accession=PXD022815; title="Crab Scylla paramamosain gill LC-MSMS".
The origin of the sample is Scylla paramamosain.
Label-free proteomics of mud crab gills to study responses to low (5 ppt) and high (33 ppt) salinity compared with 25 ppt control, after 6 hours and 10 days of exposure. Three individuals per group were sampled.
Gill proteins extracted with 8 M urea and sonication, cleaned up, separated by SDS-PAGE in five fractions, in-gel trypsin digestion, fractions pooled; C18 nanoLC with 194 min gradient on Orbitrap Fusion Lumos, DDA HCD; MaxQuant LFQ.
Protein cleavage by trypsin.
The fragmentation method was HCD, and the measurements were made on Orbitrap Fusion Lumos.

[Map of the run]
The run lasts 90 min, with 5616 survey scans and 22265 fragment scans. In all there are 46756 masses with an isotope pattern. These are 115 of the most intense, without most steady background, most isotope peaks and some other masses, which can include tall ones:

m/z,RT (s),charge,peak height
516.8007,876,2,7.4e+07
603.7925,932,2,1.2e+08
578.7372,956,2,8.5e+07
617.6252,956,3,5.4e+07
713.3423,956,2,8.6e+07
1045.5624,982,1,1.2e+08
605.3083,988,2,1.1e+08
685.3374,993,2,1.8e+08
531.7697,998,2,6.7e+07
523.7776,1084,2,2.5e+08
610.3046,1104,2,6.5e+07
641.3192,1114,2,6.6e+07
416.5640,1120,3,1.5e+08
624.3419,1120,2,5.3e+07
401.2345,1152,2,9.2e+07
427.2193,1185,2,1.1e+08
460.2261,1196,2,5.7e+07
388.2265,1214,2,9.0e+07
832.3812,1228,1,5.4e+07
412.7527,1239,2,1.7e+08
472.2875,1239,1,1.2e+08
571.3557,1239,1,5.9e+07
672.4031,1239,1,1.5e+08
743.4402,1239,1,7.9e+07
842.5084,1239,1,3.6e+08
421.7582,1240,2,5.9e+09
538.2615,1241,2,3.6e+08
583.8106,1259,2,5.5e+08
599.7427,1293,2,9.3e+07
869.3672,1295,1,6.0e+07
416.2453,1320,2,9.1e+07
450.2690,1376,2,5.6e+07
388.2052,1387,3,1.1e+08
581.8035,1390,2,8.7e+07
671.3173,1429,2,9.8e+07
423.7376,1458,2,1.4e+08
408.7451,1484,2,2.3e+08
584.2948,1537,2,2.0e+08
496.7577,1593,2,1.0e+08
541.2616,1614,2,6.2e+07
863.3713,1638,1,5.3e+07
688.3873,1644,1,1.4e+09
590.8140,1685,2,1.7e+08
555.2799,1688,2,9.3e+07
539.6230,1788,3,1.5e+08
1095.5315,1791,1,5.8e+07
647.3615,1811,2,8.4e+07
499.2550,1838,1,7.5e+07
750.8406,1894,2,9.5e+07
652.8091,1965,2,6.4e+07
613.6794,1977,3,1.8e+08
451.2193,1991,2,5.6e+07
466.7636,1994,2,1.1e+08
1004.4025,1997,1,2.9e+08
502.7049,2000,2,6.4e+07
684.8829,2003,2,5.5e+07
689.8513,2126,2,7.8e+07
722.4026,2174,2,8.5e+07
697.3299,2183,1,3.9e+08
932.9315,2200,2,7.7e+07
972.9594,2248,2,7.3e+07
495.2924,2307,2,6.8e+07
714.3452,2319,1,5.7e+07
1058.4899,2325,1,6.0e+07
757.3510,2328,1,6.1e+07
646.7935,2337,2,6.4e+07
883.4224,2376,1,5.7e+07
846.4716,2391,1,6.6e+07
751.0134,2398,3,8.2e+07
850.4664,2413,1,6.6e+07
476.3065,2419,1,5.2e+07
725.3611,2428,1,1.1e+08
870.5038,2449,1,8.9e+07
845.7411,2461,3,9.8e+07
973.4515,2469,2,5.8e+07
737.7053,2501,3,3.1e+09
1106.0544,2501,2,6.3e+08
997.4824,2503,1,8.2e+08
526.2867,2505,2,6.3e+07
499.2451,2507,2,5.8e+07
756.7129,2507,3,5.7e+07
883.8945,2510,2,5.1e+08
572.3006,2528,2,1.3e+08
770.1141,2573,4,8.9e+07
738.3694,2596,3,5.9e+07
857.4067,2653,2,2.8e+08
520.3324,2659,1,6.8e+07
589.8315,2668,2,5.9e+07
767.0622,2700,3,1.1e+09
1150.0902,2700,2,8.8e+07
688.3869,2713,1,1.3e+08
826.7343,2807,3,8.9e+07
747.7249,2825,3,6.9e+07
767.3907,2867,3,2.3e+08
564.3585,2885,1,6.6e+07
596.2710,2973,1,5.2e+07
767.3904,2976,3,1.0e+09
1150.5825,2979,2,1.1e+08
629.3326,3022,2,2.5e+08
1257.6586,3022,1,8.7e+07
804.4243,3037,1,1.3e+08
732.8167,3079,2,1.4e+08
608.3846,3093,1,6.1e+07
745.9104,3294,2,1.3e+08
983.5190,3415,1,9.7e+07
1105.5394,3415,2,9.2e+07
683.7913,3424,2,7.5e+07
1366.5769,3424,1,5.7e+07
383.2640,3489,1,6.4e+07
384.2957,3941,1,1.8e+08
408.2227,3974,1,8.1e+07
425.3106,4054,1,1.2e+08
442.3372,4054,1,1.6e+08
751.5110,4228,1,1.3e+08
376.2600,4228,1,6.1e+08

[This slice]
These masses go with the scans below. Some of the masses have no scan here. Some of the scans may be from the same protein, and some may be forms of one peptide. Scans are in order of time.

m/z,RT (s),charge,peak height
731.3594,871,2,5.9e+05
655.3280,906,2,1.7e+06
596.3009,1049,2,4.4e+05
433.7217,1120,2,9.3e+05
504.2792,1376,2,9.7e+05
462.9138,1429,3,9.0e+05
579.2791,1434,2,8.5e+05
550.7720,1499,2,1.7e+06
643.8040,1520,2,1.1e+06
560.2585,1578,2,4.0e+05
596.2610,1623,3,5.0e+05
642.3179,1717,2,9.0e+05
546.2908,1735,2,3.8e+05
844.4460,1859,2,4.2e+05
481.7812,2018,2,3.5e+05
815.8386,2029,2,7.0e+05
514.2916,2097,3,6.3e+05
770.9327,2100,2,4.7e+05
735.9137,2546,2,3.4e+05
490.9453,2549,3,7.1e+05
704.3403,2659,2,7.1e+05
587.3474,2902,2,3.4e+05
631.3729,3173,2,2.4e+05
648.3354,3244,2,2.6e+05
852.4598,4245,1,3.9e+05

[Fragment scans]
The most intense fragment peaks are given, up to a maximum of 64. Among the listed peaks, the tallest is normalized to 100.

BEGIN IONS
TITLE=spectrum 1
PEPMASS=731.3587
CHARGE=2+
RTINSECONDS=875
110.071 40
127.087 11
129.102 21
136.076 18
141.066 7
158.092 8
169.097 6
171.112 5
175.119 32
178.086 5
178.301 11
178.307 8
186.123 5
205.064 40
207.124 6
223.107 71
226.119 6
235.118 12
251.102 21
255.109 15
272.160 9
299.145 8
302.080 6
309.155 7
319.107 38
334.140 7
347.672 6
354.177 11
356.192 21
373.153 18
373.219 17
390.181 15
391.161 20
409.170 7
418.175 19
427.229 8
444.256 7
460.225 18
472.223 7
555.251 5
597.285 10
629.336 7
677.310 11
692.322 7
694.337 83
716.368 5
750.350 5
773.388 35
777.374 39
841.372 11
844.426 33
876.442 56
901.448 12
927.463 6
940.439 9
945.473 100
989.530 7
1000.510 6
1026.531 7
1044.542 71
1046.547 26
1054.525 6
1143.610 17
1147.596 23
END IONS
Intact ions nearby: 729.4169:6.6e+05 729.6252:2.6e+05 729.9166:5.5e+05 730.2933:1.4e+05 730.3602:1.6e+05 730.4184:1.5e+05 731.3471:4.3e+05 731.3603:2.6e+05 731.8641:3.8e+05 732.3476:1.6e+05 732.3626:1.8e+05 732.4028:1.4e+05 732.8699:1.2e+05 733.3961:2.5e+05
Possible identities:
1. M[Oxidation]GNVVTAGSGQAPTR - almost certain, 99%
Matched peaks: 945.473 (y10), 1044.542 (y11), 205.064 (b2), 319.107 (b3), 773.388 (y8), 844.426 (y9), 175.119 (y1), 356.192 (y3-NH3), 418.175 (b4), 1143.610 (y12), 373.219 (y3), 390.181 (a4), 255.109 (b3-CH4SO), 354.177 (b4-CH4SO), 272.160 (int(VTA)), 158.092 (y1-NH3), 427.229 (y4-NH3), 444.256 (y4), 629.336 (y6), 141.066 (b2-CH4SO), 1026.531 (y11-H2O), 302.080 (b3-NH3), 927.463 (y10-H2O), 169.097 (int(AP)), 716.368 (y7)

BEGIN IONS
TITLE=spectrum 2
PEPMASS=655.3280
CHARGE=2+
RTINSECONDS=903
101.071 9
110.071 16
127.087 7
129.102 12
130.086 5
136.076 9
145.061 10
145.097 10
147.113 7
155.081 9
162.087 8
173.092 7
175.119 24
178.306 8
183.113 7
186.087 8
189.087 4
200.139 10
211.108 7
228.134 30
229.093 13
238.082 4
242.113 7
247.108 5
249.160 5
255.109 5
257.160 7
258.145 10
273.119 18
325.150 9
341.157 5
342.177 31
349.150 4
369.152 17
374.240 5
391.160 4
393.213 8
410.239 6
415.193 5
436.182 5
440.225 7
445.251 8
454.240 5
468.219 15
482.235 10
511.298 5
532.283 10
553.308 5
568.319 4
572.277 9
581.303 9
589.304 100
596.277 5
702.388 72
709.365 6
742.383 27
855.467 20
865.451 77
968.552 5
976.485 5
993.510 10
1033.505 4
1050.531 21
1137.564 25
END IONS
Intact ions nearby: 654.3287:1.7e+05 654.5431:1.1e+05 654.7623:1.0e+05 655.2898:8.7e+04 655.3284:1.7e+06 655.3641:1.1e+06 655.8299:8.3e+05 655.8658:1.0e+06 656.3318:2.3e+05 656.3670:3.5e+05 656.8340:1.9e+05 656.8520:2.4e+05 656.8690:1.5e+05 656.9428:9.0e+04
Possible identities:
1. ATSGQYIGSGNVR - almost certain, 99%
Matched peaks: 589.304 (y6), 865.451 (y8), 702.388 (y7), 1137.564 (y11), 175.119 (y1), 1050.531 (y10), 273.119 (int(SGQ)), 532.283 (y5), 145.097 (a2), 145.061 (int(SG)), 258.145 (int(IGS)), 993.510 (y9), 136.076 (immonium Y), 572.277 (y6-NH3), 155.081 (b2-H2O), 101.071 (immonium Q), 186.087 (int(GQ)), 445.251 (y4), 257.160 (y2-NH3), 242.113 (b3-H2O), 173.092 (b2), 976.485 (y9-NH3), 255.109 (int(SGQ-H2O)), 436.182 (int(SGQY)), 349.150 (int(GQY)), 1033.505 (y10-NH3), 189.087 (int(TS))

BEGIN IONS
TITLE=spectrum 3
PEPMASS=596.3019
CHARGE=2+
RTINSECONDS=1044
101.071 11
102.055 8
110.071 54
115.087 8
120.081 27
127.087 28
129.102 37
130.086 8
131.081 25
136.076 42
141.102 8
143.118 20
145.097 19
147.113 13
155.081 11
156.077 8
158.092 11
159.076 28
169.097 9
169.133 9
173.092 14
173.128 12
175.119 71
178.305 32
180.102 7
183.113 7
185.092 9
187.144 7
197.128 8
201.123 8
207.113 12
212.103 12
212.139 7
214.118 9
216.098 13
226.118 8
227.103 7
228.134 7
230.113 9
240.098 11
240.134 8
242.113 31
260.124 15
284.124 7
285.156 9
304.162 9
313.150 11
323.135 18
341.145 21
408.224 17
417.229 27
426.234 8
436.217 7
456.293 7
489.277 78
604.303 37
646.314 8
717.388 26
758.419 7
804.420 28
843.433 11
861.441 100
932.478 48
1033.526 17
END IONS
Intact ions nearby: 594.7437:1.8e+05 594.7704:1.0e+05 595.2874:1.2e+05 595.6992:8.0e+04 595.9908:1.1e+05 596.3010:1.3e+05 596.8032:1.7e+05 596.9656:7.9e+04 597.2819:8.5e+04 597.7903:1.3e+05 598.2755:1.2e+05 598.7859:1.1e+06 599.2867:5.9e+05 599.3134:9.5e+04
Possible identities:
1. SATAGSLDGGSLR - almost certain, 99%
Matched peaks: 861.441 (y9), 489.277 (y5), 175.119 (y1), 932.478 (y10), 604.303 (y6), 242.113 (b3-H2O), 804.420 (y8), 159.076 (b2), 717.388 (y7), 131.081 (a2), 145.097 (int(AT-CO)), 1033.526 (y11), 260.124 (b3), 173.092 (int(AT)), 216.098 (int(AGS)), 212.103 (int(TAG-H2O)), 173.128 (int(SL-CO)), 313.150 (b4-H2O), 158.092 (y1-NH3), 843.433 (y9-H2O), 155.081 (int(AT-H2O)), 230.113 (int(TAG)), 201.123 (int(SL)), 183.113 (int(SL-H2O))

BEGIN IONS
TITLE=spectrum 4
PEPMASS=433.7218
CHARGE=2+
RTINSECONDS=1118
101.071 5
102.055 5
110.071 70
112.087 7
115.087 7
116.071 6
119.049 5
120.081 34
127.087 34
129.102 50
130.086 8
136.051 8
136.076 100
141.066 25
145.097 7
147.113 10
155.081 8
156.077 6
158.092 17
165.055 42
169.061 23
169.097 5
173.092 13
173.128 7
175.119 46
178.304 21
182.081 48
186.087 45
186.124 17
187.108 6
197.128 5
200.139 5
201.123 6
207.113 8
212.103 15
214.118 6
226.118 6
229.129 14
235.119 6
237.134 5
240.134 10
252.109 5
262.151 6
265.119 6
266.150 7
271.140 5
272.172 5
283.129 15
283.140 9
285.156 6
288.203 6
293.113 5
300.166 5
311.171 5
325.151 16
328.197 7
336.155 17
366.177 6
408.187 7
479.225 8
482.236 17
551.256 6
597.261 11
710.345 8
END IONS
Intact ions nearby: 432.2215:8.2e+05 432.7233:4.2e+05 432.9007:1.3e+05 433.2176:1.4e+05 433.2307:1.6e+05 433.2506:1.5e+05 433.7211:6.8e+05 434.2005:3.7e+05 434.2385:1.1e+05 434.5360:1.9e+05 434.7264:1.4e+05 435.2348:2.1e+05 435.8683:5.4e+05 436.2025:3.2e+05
Possible identities:
1. GVLDSGYR - more likely than not, 75%
Matched peaks: 136.076 (immonium Y), 129.102 (a2), 175.119 (y1), 158.092 (y1-NH3), 482.236 (y4), 597.261 (y5), 710.345 (y6), 112.087 (immonium R-NH3)

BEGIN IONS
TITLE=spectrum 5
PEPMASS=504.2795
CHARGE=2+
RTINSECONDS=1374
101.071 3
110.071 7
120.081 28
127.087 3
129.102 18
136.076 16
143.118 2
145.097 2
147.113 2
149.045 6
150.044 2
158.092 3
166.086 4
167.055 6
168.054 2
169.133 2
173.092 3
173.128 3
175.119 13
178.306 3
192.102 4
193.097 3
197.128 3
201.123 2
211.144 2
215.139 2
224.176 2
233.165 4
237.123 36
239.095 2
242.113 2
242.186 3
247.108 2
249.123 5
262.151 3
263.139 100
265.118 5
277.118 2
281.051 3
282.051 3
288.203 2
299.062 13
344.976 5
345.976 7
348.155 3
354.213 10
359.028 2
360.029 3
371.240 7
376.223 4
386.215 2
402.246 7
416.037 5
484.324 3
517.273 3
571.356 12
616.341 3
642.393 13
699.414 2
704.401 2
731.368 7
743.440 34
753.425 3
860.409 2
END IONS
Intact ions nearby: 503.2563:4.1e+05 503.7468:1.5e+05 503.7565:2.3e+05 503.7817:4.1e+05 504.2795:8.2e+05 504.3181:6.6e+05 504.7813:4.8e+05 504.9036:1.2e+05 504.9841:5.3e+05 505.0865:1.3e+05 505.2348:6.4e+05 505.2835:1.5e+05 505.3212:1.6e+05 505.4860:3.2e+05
Possible identities:
1. TYTASLPVR - almost certain, 99%
Matched peaks: 237.123 (a2), 743.440 (y7), 136.076 (immonium Y), 175.119 (y1), 642.393 (y6), 571.356 (y5), 354.213 (y3-NH3), 371.240 (y3), 265.118 (b2), 484.324 (y4), 158.092 (y1-NH3), 348.155 (b3-H2O), 247.108 (b2-H2O)

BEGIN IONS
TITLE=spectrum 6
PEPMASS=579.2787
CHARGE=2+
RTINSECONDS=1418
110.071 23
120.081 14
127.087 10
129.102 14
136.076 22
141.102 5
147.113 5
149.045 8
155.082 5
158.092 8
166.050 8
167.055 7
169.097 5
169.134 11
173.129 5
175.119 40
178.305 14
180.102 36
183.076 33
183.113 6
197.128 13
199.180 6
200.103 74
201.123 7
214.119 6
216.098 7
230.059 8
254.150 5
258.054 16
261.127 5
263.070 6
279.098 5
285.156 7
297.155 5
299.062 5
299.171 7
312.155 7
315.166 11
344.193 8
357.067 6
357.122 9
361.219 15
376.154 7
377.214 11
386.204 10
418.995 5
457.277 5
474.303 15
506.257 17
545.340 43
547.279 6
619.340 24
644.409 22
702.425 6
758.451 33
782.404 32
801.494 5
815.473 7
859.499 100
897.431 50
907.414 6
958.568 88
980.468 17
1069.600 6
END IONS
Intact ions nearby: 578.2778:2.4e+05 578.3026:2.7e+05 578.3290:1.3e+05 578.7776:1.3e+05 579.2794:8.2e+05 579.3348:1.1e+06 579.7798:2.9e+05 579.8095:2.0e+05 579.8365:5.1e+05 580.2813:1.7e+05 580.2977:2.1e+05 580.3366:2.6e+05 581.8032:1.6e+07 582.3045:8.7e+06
Possible identities:
1. LM[Oxidation]DYLETTR - almost certain, 99%
Matched peaks: 897.431 (y7), 175.119 (y1), 782.404 (y6), 619.340 (y5), 136.076 (immonium Y), 980.468 (y8-CH4SO), 506.257 (y4), 197.128 (b2-CH4SO), 377.214 (y3), 158.092 (y1-NH3), 312.155 (b3-CH4SO), 376.154 (b3), 547.279 (prec-CH4SO++), 261.127 (b2)

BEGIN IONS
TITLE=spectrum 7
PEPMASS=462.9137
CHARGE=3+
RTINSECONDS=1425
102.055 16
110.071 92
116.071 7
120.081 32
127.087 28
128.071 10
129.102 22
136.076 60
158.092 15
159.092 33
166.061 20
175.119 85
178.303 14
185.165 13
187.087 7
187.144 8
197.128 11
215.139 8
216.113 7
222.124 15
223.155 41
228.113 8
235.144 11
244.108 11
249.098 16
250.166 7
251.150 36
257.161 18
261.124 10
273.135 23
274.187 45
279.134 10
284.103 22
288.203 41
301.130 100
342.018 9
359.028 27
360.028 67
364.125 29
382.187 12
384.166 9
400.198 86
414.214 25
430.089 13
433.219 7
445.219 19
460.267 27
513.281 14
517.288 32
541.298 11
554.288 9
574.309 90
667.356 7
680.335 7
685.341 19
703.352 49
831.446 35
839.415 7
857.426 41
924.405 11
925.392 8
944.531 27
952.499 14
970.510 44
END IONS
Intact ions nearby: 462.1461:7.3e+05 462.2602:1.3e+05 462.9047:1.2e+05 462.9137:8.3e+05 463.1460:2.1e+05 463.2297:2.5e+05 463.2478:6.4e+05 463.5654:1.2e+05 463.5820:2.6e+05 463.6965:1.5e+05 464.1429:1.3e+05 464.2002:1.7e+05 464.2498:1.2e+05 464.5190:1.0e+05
Possible identities:
1. VYHIK[Carbamyl]EGGWVR - about even, 60%
2. [Carbamyl]-VYHIKEGGWVR - less likely, 25%
Matched peaks, assuming the first: 301.130 (int(YH)), 110.071 (immonium H), 574.309 (y5), 400.198 (b3), 175.119 (y1), 136.076 (immonium Y), 703.352 (y6), 274.187 (y2), 970.510 (y8-NH3), 857.426 (y7-NH3), 223.155 (int(HI-CO)), 251.150 (int(HI)), 159.092 (immonium W), 517.288 (y4), 460.267 (y3), 414.214 (int(YHI)), 273.135 (int(YH-CO)), 685.341 (y6-H2O), 257.161 (y2-NH3), 102.055 (immonium E), 222.124 (y3-NH3++), 158.092 (y1-NH3), 513.281 (b4), 382.187 (b3-H2O), 235.144 (a2), 244.108 (int(GW)), 554.288 (y9-NH3++), 667.356 (b5-NH3), 216.113 (int(GW-CO))

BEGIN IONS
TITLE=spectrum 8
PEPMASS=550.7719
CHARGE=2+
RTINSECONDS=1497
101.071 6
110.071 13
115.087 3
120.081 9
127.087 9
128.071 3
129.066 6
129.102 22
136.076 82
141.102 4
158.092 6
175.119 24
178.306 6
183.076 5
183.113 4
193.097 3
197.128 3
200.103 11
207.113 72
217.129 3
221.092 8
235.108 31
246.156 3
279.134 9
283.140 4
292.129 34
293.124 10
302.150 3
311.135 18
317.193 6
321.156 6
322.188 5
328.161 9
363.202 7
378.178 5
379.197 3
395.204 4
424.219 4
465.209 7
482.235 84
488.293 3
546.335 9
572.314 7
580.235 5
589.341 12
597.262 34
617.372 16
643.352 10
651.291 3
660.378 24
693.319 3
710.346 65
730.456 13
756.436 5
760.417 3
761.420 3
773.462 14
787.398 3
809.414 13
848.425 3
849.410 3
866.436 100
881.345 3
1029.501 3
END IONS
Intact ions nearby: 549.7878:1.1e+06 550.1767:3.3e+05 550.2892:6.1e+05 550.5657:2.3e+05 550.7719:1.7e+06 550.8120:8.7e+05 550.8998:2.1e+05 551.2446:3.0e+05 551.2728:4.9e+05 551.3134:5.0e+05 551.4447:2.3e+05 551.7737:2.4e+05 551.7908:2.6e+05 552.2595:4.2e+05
Possible identities:
1. AYGVLDSGYR - almost certain, 99%
Matched peaks: 866.436 (y8), 482.235 (y4), 136.076 (immonium Y), 207.113 (a2), 710.346 (y6), 597.262 (y5), 292.129 (b3), 235.108 (b2), 175.119 (y1), 809.414 (y7), 221.092 (int(YG)), 465.209 (y4-NH3), 321.156 (y2-NH3), 158.092 (y1-NH3), 378.178 (y3-NH3), 580.235 (y5-NH3), 395.204 (y3), 849.410 (y8-NH3), 1029.501 (y9), 693.319 (y6-NH3), 193.097 (int(YG-CO)), 848.425 (y8-H2O)

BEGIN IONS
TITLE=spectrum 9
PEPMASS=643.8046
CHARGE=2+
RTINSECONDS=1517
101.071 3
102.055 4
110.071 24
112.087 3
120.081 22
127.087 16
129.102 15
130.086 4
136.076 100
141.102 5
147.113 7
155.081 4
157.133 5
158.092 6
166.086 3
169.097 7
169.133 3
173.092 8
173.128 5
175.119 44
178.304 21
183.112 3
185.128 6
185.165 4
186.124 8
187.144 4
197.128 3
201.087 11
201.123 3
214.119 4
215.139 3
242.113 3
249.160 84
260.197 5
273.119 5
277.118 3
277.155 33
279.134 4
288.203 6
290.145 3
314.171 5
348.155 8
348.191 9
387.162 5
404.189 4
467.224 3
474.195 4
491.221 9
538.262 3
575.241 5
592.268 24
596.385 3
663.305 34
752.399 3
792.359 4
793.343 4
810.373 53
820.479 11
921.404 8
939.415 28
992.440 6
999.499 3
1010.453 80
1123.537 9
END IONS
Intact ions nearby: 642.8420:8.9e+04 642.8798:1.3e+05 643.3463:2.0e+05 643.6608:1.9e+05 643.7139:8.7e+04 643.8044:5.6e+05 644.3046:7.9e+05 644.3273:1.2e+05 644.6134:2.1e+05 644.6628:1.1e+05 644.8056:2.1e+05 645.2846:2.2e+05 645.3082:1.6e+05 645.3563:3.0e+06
Possible identities:
1. YLAEFATSNDR - almost certain, 99%
Matched peaks: 136.076 (immonium Y), 249.160 (a2), 1010.453 (y9), 810.373 (y7), 175.119 (y1), 663.305 (y6), 277.155 (b2), 939.415 (y8), 592.268 (y5), 120.081 (immonium F), 201.087 (int(AE)), 491.221 (y4), 1123.537 (y10), 348.191 (b3), 348.155 (int(AEF)), 921.404 (y8-H2O), 173.092 (int(AT)), 158.092 (y1-NH3), 185.128 (int(LA)), 992.440 (y9-H2O), 273.119 (y2-NH3), 575.241 (y5-NH3), 157.133 (int(LA-CO)), 387.162 (y3-NH3), 314.171 (int(LAE)), 102.055 (immonium E), 792.359 (y7-H2O), 474.195 (y4-NH3), 155.081 (int(AT-H2O)), 793.343 (y7-NH3), 404.189 (y3), 290.145 (y2), 277.118 (int(EF)), 112.087 (immonium R-NH3)

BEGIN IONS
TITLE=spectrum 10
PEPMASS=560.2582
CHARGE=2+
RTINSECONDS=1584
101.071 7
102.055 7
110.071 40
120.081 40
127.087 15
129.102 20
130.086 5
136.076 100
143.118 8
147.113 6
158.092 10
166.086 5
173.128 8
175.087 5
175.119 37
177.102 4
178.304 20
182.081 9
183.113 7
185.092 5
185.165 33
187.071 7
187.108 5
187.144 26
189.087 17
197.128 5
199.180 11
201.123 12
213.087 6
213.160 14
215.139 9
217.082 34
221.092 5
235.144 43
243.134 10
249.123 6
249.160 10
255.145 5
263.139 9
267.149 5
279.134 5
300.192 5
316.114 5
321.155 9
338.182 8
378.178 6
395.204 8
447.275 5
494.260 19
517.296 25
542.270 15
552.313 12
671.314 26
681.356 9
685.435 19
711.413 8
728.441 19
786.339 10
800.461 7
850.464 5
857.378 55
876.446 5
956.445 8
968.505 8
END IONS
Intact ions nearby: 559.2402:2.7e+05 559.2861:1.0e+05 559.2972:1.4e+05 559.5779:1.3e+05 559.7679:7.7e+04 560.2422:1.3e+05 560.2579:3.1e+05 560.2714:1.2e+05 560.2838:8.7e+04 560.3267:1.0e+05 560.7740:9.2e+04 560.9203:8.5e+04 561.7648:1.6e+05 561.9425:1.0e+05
Possible identities:
1. YVADEFGYR - almost certain, 99%
Matched peaks: 136.076 (immonium Y), 857.378 (y7), 235.144 (a2), 120.081 (immonium F), 175.119 (y1), 671.314 (y5), 542.270 (y4), 786.339 (y6), 158.092 (y1-NH3), 263.139 (b2), 321.155 (y2-NH3), 395.204 (y3), 338.182 (y2), 956.445 (y8), 102.055 (immonium E), 187.071 (int(AD)), 378.178 (y3-NH3), 221.092 (int(GY)), 316.114 (int(ADE))

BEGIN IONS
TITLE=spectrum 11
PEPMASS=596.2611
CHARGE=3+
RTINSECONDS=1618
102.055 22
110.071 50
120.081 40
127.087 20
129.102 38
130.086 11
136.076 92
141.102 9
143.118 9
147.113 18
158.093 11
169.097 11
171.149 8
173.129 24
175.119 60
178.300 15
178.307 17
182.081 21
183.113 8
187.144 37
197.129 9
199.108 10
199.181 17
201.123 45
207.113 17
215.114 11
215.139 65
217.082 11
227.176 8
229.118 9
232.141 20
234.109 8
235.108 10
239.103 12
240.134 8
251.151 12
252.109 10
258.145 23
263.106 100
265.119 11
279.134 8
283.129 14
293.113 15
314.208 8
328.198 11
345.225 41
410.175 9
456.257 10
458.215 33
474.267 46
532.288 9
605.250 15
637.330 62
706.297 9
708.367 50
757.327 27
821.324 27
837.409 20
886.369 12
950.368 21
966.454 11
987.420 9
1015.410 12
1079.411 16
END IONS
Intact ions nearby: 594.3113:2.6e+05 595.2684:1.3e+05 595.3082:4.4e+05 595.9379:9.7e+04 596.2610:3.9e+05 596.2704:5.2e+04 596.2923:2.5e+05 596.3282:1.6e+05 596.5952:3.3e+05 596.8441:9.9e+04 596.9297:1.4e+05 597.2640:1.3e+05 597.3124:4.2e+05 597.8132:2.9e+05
Possible identities:
1. RWDM[Oxidation]TDEEAYELGR - almost certain, 99%
Matched peaks: 136.076 (immonium Y), 637.330 (y5), 175.119 (y1), 708.367 (y6), 474.267 (y4), 345.225 (y3), 458.215 (b3), 757.327 (b6-CH4SO), 821.324 (b6), 102.055 (immonium E), 950.368 (b7), 837.409 (y7), 232.141 (y2), 1079.411 (b8), 605.250 (b4), 886.369 (b7-CH4SO), 1015.410 (b8-CH4SO), 158.093 (y1-NH3), 966.454 (y8), 215.114 (y2-NH3), 328.198 (y3-NH3), 456.257 (y4-H2O), 706.297 (b5)

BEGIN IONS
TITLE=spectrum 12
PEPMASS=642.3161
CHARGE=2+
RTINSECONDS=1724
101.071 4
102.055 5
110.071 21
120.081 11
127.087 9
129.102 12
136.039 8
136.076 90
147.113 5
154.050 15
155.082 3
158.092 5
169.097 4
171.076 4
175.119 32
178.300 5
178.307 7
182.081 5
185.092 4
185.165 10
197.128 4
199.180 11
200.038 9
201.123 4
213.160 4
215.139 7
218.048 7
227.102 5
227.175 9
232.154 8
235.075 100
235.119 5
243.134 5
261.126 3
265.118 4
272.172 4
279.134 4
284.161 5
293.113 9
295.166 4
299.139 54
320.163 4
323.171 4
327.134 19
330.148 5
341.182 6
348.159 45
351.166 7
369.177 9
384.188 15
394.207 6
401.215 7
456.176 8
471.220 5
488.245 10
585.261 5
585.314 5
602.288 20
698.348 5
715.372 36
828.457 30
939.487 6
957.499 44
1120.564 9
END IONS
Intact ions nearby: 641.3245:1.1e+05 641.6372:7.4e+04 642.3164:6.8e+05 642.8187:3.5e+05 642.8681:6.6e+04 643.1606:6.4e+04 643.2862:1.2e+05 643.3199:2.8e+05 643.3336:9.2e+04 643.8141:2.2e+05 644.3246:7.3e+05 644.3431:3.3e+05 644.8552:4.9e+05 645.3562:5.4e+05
Possible identities:
1. YYEILNSPER - almost certain, 99%
Matched peaks: 136.076 (immonium Y), 299.139 (a2), 957.499 (y8), 715.372 (y6), 175.119 (y1), 828.457 (y7), 602.288 (y5), 327.134 (b2), 384.188 (y3-NH3), 199.180 (int(IL-CO)), 488.245 (y4), 1120.564 (y9), 293.113 (int(YE)), 227.175 (int(IL)), 456.176 (b3), 401.215 (y3), 215.139 (int(EI-CO)), 939.487 (y8-H2O), 102.055 (immonium E), 158.092 (y1-NH3), 471.220 (y4-NH3), 698.348 (y6-NH3), 243.134 (int(EI)), 227.102 (int(PE)), 585.261 (y5-NH3), 265.118 (int(YE-CO)), 185.092 (int(SP))

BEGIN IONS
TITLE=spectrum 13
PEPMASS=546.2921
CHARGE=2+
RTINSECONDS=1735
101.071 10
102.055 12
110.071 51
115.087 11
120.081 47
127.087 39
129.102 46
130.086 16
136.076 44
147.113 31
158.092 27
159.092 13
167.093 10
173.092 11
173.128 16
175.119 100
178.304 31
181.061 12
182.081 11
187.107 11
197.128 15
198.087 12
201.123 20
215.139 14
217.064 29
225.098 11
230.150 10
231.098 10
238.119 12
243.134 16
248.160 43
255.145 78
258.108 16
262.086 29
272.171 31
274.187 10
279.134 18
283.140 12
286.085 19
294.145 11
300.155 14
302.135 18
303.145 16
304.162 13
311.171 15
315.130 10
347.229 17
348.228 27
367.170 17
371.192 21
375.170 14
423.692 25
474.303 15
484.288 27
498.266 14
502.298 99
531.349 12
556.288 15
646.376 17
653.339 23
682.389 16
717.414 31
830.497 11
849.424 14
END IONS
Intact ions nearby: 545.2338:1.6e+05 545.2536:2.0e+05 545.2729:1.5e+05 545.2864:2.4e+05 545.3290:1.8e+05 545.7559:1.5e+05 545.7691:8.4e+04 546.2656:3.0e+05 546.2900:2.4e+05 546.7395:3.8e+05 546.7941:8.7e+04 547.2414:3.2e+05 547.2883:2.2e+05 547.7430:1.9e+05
Possible identities:
1. M[Oxidation]NLADALVTK - almost certain, 99%
Matched peaks: 129.102 (y1-H2O), 248.160 (y2), 717.414 (y7), 147.113 (y1), 262.086 (b2), 646.376 (y6), 347.229 (y3), 130.086 (y1-NH3), 311.171 (b3-CH4SO), 375.170 (b3), 531.349 (y5), 198.087 (b2-CH4SO), 830.497 (y8), 230.150 (y2-H2O)

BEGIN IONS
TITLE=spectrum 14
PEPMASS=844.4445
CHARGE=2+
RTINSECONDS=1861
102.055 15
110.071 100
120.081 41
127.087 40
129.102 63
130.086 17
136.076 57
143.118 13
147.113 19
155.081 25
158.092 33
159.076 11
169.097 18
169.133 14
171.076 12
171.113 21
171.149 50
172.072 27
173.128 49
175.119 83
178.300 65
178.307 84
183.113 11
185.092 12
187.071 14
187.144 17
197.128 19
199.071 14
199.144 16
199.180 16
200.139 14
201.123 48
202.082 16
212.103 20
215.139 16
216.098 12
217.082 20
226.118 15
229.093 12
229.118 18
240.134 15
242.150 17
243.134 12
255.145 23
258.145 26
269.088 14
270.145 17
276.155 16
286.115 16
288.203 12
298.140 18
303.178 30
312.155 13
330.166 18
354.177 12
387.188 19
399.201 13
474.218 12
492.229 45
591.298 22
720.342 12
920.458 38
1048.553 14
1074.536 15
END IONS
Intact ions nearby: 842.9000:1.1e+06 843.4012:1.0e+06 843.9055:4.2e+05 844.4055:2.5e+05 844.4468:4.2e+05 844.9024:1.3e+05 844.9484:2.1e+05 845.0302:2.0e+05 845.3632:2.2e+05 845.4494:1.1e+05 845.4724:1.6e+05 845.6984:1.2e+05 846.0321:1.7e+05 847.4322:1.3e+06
Possible identities: unknown

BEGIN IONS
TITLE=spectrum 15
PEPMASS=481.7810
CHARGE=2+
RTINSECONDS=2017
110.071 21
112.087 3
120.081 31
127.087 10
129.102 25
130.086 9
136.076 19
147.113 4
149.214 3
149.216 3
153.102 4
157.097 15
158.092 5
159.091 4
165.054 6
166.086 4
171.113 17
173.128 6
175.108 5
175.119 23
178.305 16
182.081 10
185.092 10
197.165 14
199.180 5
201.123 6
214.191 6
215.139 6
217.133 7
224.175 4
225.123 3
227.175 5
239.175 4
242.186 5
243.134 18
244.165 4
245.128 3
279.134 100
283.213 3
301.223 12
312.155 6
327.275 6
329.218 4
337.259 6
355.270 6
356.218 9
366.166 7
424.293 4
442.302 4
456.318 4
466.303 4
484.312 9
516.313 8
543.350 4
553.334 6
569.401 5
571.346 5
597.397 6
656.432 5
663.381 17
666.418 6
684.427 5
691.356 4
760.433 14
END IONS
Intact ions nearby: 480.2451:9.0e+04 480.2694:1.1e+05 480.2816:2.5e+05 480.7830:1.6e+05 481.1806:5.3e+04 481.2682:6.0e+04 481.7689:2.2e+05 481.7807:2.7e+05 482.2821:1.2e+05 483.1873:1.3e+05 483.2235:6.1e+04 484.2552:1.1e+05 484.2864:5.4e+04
Possible identities:
1. KIIEISPY - almost certain, 99%
Matched peaks: 279.134 (y2), 136.076 (immonium Y), 182.081 (y1), 356.218 (int(IIE)), 484.312 (b4), 366.166 (y3), 355.270 (b3), 327.275 (a3), 597.397 (b5), 337.259 (b3-H2O), 214.191 (a2), 666.418 (b6-H2O), 656.432 (a6), 684.427 (b6), 242.186 (b2), 569.401 (a5), 456.318 (a4), 466.303 (b4-H2O), 224.175 (b2-H2O)

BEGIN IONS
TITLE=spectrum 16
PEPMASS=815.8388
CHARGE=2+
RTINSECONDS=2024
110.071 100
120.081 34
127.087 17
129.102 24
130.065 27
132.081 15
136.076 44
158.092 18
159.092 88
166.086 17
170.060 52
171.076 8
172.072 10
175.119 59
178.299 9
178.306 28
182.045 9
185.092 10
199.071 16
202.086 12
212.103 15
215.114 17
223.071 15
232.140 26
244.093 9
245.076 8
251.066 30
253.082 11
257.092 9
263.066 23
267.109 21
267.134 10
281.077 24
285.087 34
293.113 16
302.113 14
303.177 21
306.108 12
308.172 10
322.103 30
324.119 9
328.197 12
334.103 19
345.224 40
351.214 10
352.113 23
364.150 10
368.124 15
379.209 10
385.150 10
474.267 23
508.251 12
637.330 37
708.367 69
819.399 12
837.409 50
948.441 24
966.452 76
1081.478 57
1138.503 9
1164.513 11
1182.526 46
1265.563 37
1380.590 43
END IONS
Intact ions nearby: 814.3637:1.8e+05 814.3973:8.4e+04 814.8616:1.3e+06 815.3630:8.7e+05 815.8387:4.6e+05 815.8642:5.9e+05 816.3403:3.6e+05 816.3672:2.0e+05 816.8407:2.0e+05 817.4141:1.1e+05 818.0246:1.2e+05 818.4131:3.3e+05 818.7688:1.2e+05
Compared with scan 11, the neutral mass is about 156.10 Da lighter. Recurring here: scan 11's y1, y2, y3, y4, y5, y6, y7 and y8. Shifted by that mass: scan 11's b3 to 302.113 (b2 here).
Possible identities:
1. WDM[Oxidation]TDEEAYELGR - almost certain, 99%
Matched peaks: 159.092 (immonium W), 966.452 (y8), 708.367 (y6), 175.119 (y1), 1081.478 (y9), 837.409 (y7), 1182.526 (y10), 136.076 (immonium Y), 1380.590 (y12-CH4SO), 345.224 (y3), 637.330 (y5), 1265.563 (y11-CH4SO), 232.140 (y2), 948.441 (y8-H2O), 474.267 (y4), 158.092 (y1-NH3), 215.114 (y2-NH3), 293.113 (int(YE)), 302.113 (b2), 328.197 (y3-NH3), 819.399 (y7-H2O), 1164.513 (y10-H2O), 385.150 (b3-CH4SO), 364.150 (int(EAY)), 245.076 (int(DE))

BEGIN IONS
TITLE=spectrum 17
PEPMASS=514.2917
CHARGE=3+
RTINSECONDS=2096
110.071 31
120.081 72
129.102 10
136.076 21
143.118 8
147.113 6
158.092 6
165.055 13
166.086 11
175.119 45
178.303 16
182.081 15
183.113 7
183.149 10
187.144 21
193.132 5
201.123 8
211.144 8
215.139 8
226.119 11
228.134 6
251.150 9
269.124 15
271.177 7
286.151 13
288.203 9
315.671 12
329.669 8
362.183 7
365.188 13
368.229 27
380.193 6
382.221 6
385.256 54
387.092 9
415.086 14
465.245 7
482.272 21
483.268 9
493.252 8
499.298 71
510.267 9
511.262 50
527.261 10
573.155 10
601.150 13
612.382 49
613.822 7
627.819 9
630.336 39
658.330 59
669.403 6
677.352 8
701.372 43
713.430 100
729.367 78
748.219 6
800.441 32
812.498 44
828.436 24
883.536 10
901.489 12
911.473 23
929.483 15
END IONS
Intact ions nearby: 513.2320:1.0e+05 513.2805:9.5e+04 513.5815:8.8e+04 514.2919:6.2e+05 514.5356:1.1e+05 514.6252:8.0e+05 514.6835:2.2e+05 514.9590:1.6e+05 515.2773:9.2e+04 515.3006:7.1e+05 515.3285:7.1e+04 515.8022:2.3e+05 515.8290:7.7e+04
Possible identities:
1. ERPQFAVTLNPIR - almost certain, 99%
Matched peaks: 713.430 (y6), 729.367 (b6), 120.081 (immonium F), 499.298 (y4), 658.330 (b5), 385.256 (y3), 511.262 (b4), 612.382 (y5), 175.119 (y1), 812.498 (y7), 701.372 (a6), 630.336 (a5), 800.441 (a7), 368.229 (y3-NH3), 828.436 (b7), 911.473 (b8-H2O), 482.272 (y4-NH3), 187.144 (int(TL-CO)), 929.483 (b8), 269.124 (b2-NH3), 365.188 (b6++), 286.151 (b2), 901.489 (a8), 226.119 (int(PQ)), 883.536 (y8), 183.149 (int(PI-CO)), 288.203 (y2), 483.268 (a4), 493.252 (b4-H2O), 211.144 (int(PI)), 215.139 (int(TL)), 201.123 (int(VT)), 329.669 (b5++), 465.245 (b8++), 183.113 (int(VT-H2O)), 271.177 (y2-NH3), 158.092 (y1-NH3), 382.221 (int(RPQ)), 228.134 (int(LN)), 193.132 (y3++)

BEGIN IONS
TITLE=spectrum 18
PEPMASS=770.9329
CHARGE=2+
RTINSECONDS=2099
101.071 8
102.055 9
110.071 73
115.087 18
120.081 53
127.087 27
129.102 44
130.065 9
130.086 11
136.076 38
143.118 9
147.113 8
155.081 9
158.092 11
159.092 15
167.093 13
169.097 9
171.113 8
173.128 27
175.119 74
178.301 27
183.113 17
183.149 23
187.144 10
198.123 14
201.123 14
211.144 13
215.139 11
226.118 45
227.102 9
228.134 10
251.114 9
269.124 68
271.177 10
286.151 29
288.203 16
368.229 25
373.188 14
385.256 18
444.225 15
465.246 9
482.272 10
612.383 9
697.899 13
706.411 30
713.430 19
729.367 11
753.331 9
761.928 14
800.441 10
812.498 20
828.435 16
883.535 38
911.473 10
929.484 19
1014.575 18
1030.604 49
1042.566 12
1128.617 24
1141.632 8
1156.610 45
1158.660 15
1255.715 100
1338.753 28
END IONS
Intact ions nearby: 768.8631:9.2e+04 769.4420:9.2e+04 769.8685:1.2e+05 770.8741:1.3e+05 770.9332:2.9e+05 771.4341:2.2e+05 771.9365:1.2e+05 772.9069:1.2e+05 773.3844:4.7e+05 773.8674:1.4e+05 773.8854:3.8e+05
Same neutral mass as scan 17, at another charge and at about the same time. Shared peaks include scan 17's b8++, y1, y2, y3, y5, y6, y7 and y8.
Possible identities:
1. ERPQFAVTLNPIR - almost certain, 99%
Matched peaks: 1255.715 (y11), 175.119 (y1), 269.124 (b2-NH3), 120.081 (immonium F), 1030.604 (y9), 1156.610 (b10), 226.118 (int(PQ)), 883.535 (y8), 706.411 (y12++), 286.151 (b2), 173.128 (int(VT-CO)), 368.229 (y3-NH3), 1128.617 (a10), 183.149 (int(PI-CO)), 812.498 (y7), 713.430 (y6), 929.484 (b8), 1014.575 (a9), 385.256 (y3), 183.113 (int(VT-H2O)), 288.203 (y2), 828.435 (b7), 444.225 (int(PQFA)), 1158.660 (y10), 198.123 (int(PQ-CO)), 201.123 (int(VT)), 761.928 (prec-H2O++), 373.188 (int(PQF)), 697.899 (y12-NH3++), 211.144 (int(PI)), 1042.566 (b9), 158.092 (y1-NH3), 215.139 (int(TL)), 729.367 (b6), 271.177 (y2-NH3), 800.441 (a7), 228.134 (int(LN)), 187.144 (int(TL-CO)), 482.272 (y4-NH3), 911.473 (b8-H2O), 143.118 (int(AV-CO)), 465.246 (b8++), 612.383 (y5), 102.055 (a1), 101.071 (immonium Q), 171.113 (int(AV)), 1141.632 (y10-NH3)

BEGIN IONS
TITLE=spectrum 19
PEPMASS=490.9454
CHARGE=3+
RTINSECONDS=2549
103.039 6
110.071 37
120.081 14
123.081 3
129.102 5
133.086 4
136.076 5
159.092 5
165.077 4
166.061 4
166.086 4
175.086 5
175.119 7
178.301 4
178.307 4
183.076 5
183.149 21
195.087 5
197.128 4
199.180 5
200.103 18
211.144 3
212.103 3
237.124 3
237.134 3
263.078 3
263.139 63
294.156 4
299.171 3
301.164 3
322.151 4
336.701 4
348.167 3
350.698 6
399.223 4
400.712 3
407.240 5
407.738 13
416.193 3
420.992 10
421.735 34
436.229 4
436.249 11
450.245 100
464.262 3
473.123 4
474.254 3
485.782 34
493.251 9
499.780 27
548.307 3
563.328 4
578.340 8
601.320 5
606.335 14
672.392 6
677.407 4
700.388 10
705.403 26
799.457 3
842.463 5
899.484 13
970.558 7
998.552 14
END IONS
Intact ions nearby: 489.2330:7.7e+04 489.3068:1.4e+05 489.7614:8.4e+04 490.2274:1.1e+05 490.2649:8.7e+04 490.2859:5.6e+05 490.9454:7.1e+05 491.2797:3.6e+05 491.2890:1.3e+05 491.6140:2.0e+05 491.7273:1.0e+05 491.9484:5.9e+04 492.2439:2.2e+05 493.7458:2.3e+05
Possible identities:
1. AQVHGIVHGVPLPF - almost certain, 99%
Matched peaks: 450.245 (b9++), 263.139 (y2), 110.071 (immonium H), 421.735 (b8++), 499.780 (b10++), 705.403 (b7), 183.149 (int(PL-CO)), 200.103 (b2), 120.081 (immonium F), 998.552 (b10), 606.335 (b6), 899.484 (b9), 493.251 (b5), 578.340 (a6), 970.558 (a10), 195.087 (int(HG)), 407.240 (int(VHGI)), 842.463 (b8), 183.076 (b2-NH3), 294.156 (int(VHG)), 436.229 (b4), 677.407 (a7), 197.128 (int(VP)), 166.086 (y1), 548.307 (b11++), 299.171 (b3), 237.134 (int(VH)), 211.144 (int(PL))

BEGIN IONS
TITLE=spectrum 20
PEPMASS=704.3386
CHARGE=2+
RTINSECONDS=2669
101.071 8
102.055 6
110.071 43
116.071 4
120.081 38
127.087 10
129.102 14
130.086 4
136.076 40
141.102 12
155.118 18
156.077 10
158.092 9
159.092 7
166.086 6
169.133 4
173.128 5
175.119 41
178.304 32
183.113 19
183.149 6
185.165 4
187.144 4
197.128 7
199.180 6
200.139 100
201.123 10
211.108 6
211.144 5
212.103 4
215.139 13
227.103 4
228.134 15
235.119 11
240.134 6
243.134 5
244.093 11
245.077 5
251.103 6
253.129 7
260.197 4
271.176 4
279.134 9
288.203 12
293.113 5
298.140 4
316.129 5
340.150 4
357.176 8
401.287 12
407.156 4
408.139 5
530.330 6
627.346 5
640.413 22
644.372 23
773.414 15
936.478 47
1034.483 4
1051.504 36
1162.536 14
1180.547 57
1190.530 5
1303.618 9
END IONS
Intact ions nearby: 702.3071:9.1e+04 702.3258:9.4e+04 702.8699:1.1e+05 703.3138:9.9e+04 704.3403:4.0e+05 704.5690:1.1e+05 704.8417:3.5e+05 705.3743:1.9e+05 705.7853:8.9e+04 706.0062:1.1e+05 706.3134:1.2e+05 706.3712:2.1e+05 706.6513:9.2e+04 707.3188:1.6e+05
Possible identities:
1. NIEDYENELLR - almost certain, 99%
Matched peaks: 200.139 (a2), 1180.547 (y9), 936.478 (y7), 175.119 (y1), 136.076 (immonium Y), 1051.504 (y8), 644.372 (y5), 773.414 (y6), 228.134 (b2), 1162.536 (y9-H2O), 215.139 (int(IE-CO)), 288.203 (y2), 401.287 (y3), 244.093 (int(EN)), 158.092 (y1-NH3), 357.176 (b3), 211.108 (b2-NH3), 530.330 (y4), 102.055 (immonium E), 245.077 (int(ED)), 293.113 (int(YE)), 627.346 (y5-NH3), 243.134 (int(IE)), 408.139 (int(EDY)), 407.156 (int(YEN)), 1034.483 (y8-NH3), 340.150 (b3-NH3), 271.176 (y2-NH3)

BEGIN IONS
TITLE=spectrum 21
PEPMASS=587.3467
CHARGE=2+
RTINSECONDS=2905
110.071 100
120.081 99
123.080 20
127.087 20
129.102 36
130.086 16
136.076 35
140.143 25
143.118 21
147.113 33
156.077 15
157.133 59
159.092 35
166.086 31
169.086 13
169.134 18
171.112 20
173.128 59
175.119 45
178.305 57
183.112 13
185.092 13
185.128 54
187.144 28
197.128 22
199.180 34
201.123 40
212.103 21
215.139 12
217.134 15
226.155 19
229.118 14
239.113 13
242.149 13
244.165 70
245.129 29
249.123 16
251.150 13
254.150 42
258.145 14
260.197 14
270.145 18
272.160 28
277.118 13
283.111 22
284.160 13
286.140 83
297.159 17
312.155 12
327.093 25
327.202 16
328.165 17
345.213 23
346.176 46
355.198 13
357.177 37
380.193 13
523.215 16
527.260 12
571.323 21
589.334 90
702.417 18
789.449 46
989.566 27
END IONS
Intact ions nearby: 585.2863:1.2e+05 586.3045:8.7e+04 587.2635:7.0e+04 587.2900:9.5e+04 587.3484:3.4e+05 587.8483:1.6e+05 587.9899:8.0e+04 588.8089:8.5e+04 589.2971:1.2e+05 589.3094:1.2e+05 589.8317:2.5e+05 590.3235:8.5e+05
Possible identities:
1. LASISLPFTPK - almost certain, 99%
Matched peaks: 120.081 (immonium F), 589.334 (y5), 244.165 (y2), 157.133 (a2), 185.128 (b2), 346.176 (int(PFT)), 789.449 (y7), 254.150 (b3-H2O), 129.102 (y1-H2O), 147.113 (y1), 272.160 (b3), 989.566 (y9), 345.213 (y3), 571.323 (y5-H2O), 226.155 (y2-H2O), 702.417 (y6), 328.165 (int(PFT-H2O)), 327.202 (y3-H2O), 130.086 (y1-NH3)

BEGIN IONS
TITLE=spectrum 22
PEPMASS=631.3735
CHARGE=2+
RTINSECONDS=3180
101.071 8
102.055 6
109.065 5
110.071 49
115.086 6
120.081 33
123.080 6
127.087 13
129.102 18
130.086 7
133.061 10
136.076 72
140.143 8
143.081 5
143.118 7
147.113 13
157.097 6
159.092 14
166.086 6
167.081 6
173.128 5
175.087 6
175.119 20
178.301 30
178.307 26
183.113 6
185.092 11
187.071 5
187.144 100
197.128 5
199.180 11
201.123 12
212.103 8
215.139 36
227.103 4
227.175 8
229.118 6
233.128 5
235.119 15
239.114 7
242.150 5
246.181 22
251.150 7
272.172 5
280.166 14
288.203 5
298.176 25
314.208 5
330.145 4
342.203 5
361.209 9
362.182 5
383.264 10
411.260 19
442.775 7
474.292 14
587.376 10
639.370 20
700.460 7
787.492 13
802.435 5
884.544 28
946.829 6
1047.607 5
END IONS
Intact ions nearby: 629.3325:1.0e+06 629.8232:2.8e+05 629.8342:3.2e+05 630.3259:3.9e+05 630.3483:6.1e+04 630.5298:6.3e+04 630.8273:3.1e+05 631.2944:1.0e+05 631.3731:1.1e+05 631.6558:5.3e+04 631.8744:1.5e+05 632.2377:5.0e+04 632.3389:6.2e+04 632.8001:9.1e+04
Possible identities:
1. TLYPSLILDVK - almost certain, 99%
Matched peaks: 187.144 (a2), 136.076 (immonium Y), 215.139 (b2), 884.544 (y8), 298.176 (int(PSL)), 246.181 (y2), 639.370 (int(PSLILD)), 411.260 (int(PSLI)), 129.102 (y1-H2O), 474.292 (y4), 280.166 (int(PSL-H2O)), 147.113 (y1), 787.492 (y7), 587.376 (y5), 361.209 (y3), 700.460 (y6), 442.775 (y8++), 130.086 (y1-NH3), 1047.607 (y9), 342.203 (int(ILD)), 197.128 (b2-H2O), 314.208 (int(SLI))

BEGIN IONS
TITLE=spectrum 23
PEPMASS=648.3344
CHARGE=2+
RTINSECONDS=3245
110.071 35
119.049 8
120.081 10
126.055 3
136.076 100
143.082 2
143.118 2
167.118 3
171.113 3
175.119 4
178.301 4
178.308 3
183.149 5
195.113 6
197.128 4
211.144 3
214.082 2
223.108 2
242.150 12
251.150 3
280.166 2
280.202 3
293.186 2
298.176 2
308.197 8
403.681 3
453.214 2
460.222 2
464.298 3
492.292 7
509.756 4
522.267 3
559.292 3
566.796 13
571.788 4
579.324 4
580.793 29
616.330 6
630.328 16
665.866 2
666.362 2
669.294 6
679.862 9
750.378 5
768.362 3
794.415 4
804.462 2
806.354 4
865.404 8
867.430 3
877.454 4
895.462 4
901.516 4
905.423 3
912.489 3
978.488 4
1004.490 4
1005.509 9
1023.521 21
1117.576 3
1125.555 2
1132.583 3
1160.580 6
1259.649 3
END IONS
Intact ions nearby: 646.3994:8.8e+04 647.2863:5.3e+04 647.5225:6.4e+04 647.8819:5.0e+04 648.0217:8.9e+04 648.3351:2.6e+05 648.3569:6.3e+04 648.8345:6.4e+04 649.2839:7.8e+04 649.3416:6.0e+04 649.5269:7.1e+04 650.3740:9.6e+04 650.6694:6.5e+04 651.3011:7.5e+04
Possible identities:
1. VAFLDVEAFER - highly likely, 90%
Matched peaks: 120.081 (immonium F), 865.404 (y7), 750.378 (y6), 978.488 (y8), 175.119 (y1), 522.267 (y4), 171.113 (b2), 1125.555 (y9), 143.118 (a2)

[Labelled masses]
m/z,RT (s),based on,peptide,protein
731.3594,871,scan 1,M[Oxidation]GNVVTAGSGQAPTR,acetyl-CoA C-acetyltransferase (A0AAW0STC3)
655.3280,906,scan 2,ATSGQYIGSGNVR,Proteasome subunit beta (A0AAW0TW87)
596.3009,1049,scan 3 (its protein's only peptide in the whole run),SATAGSLDGGSLR,Anion exchange protein (A0AAW0T0P0) (rests on one peptide)
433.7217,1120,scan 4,GVLDSGYR (uncertain),"Proteasome subunit beta (A0AAW0TW87), if the peptide is right"
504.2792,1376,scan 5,TYTASLPVR,MD-2-related lipid-recognition domain-containing protein (A0AAW0TUR3)
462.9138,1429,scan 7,VYHIK[Carbamyl]EGGWVR (site uncertain),Proteasome subunit beta (A0AAW0TW87)
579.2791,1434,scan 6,LM[Oxidation]DYLETTR,a2m
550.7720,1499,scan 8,AYGVLDSGYR,Proteasome subunit beta (A0AAW0TW87)
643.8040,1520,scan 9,YLAEFATSNDR,14-3-3 protein epsilon (A0AAW0SNI1)
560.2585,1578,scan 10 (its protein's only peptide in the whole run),YVADEFGYR,Uncharacterized protein (A0AAW0T5Q8) (rests on one peptide)
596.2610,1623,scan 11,RWDM[Oxidation]TDEEAYELGR,Proteasome subunit beta (A0AAW0TW87)
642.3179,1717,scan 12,YYEILNSPER,14-3-3 protein epsilon (A0AAW0SNI1)
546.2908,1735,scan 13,M[Oxidation]NLADALVTK,cAMP-dependent protein kinase type II regulatory subunit (A0AAW0T980)
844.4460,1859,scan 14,unknown,-
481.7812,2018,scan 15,KIIEISPY,Proteasome subunit beta (A0AAW0TW87)
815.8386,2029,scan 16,WDM[Oxidation]TDEEAYELGR,Proteasome subunit beta (A0AAW0TW87)
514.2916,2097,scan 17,ERPQFAVTLNPIR,Thrombospondin-like N-terminal domain-containing protein (A0AAW0V070)
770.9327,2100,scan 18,ERPQFAVTLNPIR,Thrombospondin-like N-terminal domain-containing protein (A0AAW0V070)
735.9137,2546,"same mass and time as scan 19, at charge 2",AQVHGIVHGVPLPF,MD-2-related lipid-recognition domain-containing protein (A0AAW0TUR3)
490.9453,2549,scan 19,AQVHGIVHGVPLPF,MD-2-related lipid-recognition domain-containing protein (A0AAW0TUR3)
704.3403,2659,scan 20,NIEDYENELLR,cAMP-dependent protein kinase type II regulatory subunit (A0AAW0T980)
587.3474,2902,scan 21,LASISLPFTPK,MD-2-related lipid-recognition domain-containing protein (A0AAW0TUR3)
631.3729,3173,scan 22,TLYPSLILDVK,MD-2-related lipid-recognition domain-containing protein (A0AAW0TUR3)
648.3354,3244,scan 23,VAFLDVEAFER,cAMP-dependent protein kinase type II regulatory subunit (A0AAW0T980)
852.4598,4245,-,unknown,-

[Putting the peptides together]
- Scans 2, 7, 8, 11, 15 and 16: 6 peptides of Proteasome subunit beta (O3P69_017244, A0AAW0TW87). These scans cover residues 88-108, 203-225 and 244-254 of its 275 residues. Scan 4 may belong here too.
- Scans 5, 19, 21 and 22: 4 peptides of MD-2-related lipid-recognition domain-containing protein (O3P69_017183, A0AAW0TUR3). These scans cover residues 54-64, 72-85 and 109-128 of its 149 residues.
- Scans 9 and 12: 2 peptides of 14-3-3 protein epsilon (O3P69_009845, A0AAW0SNI1). These scans cover residues 218-228 and 268-277 of its 346 residues.
- Scans 13, 20 and 23: 3 peptides of cAMP-dependent protein kinase type II regulatory subunit (O3P69_009144, A0AAW0T980). These scans cover residues 272-281, 353-363 and 375-385 of its 397 residues.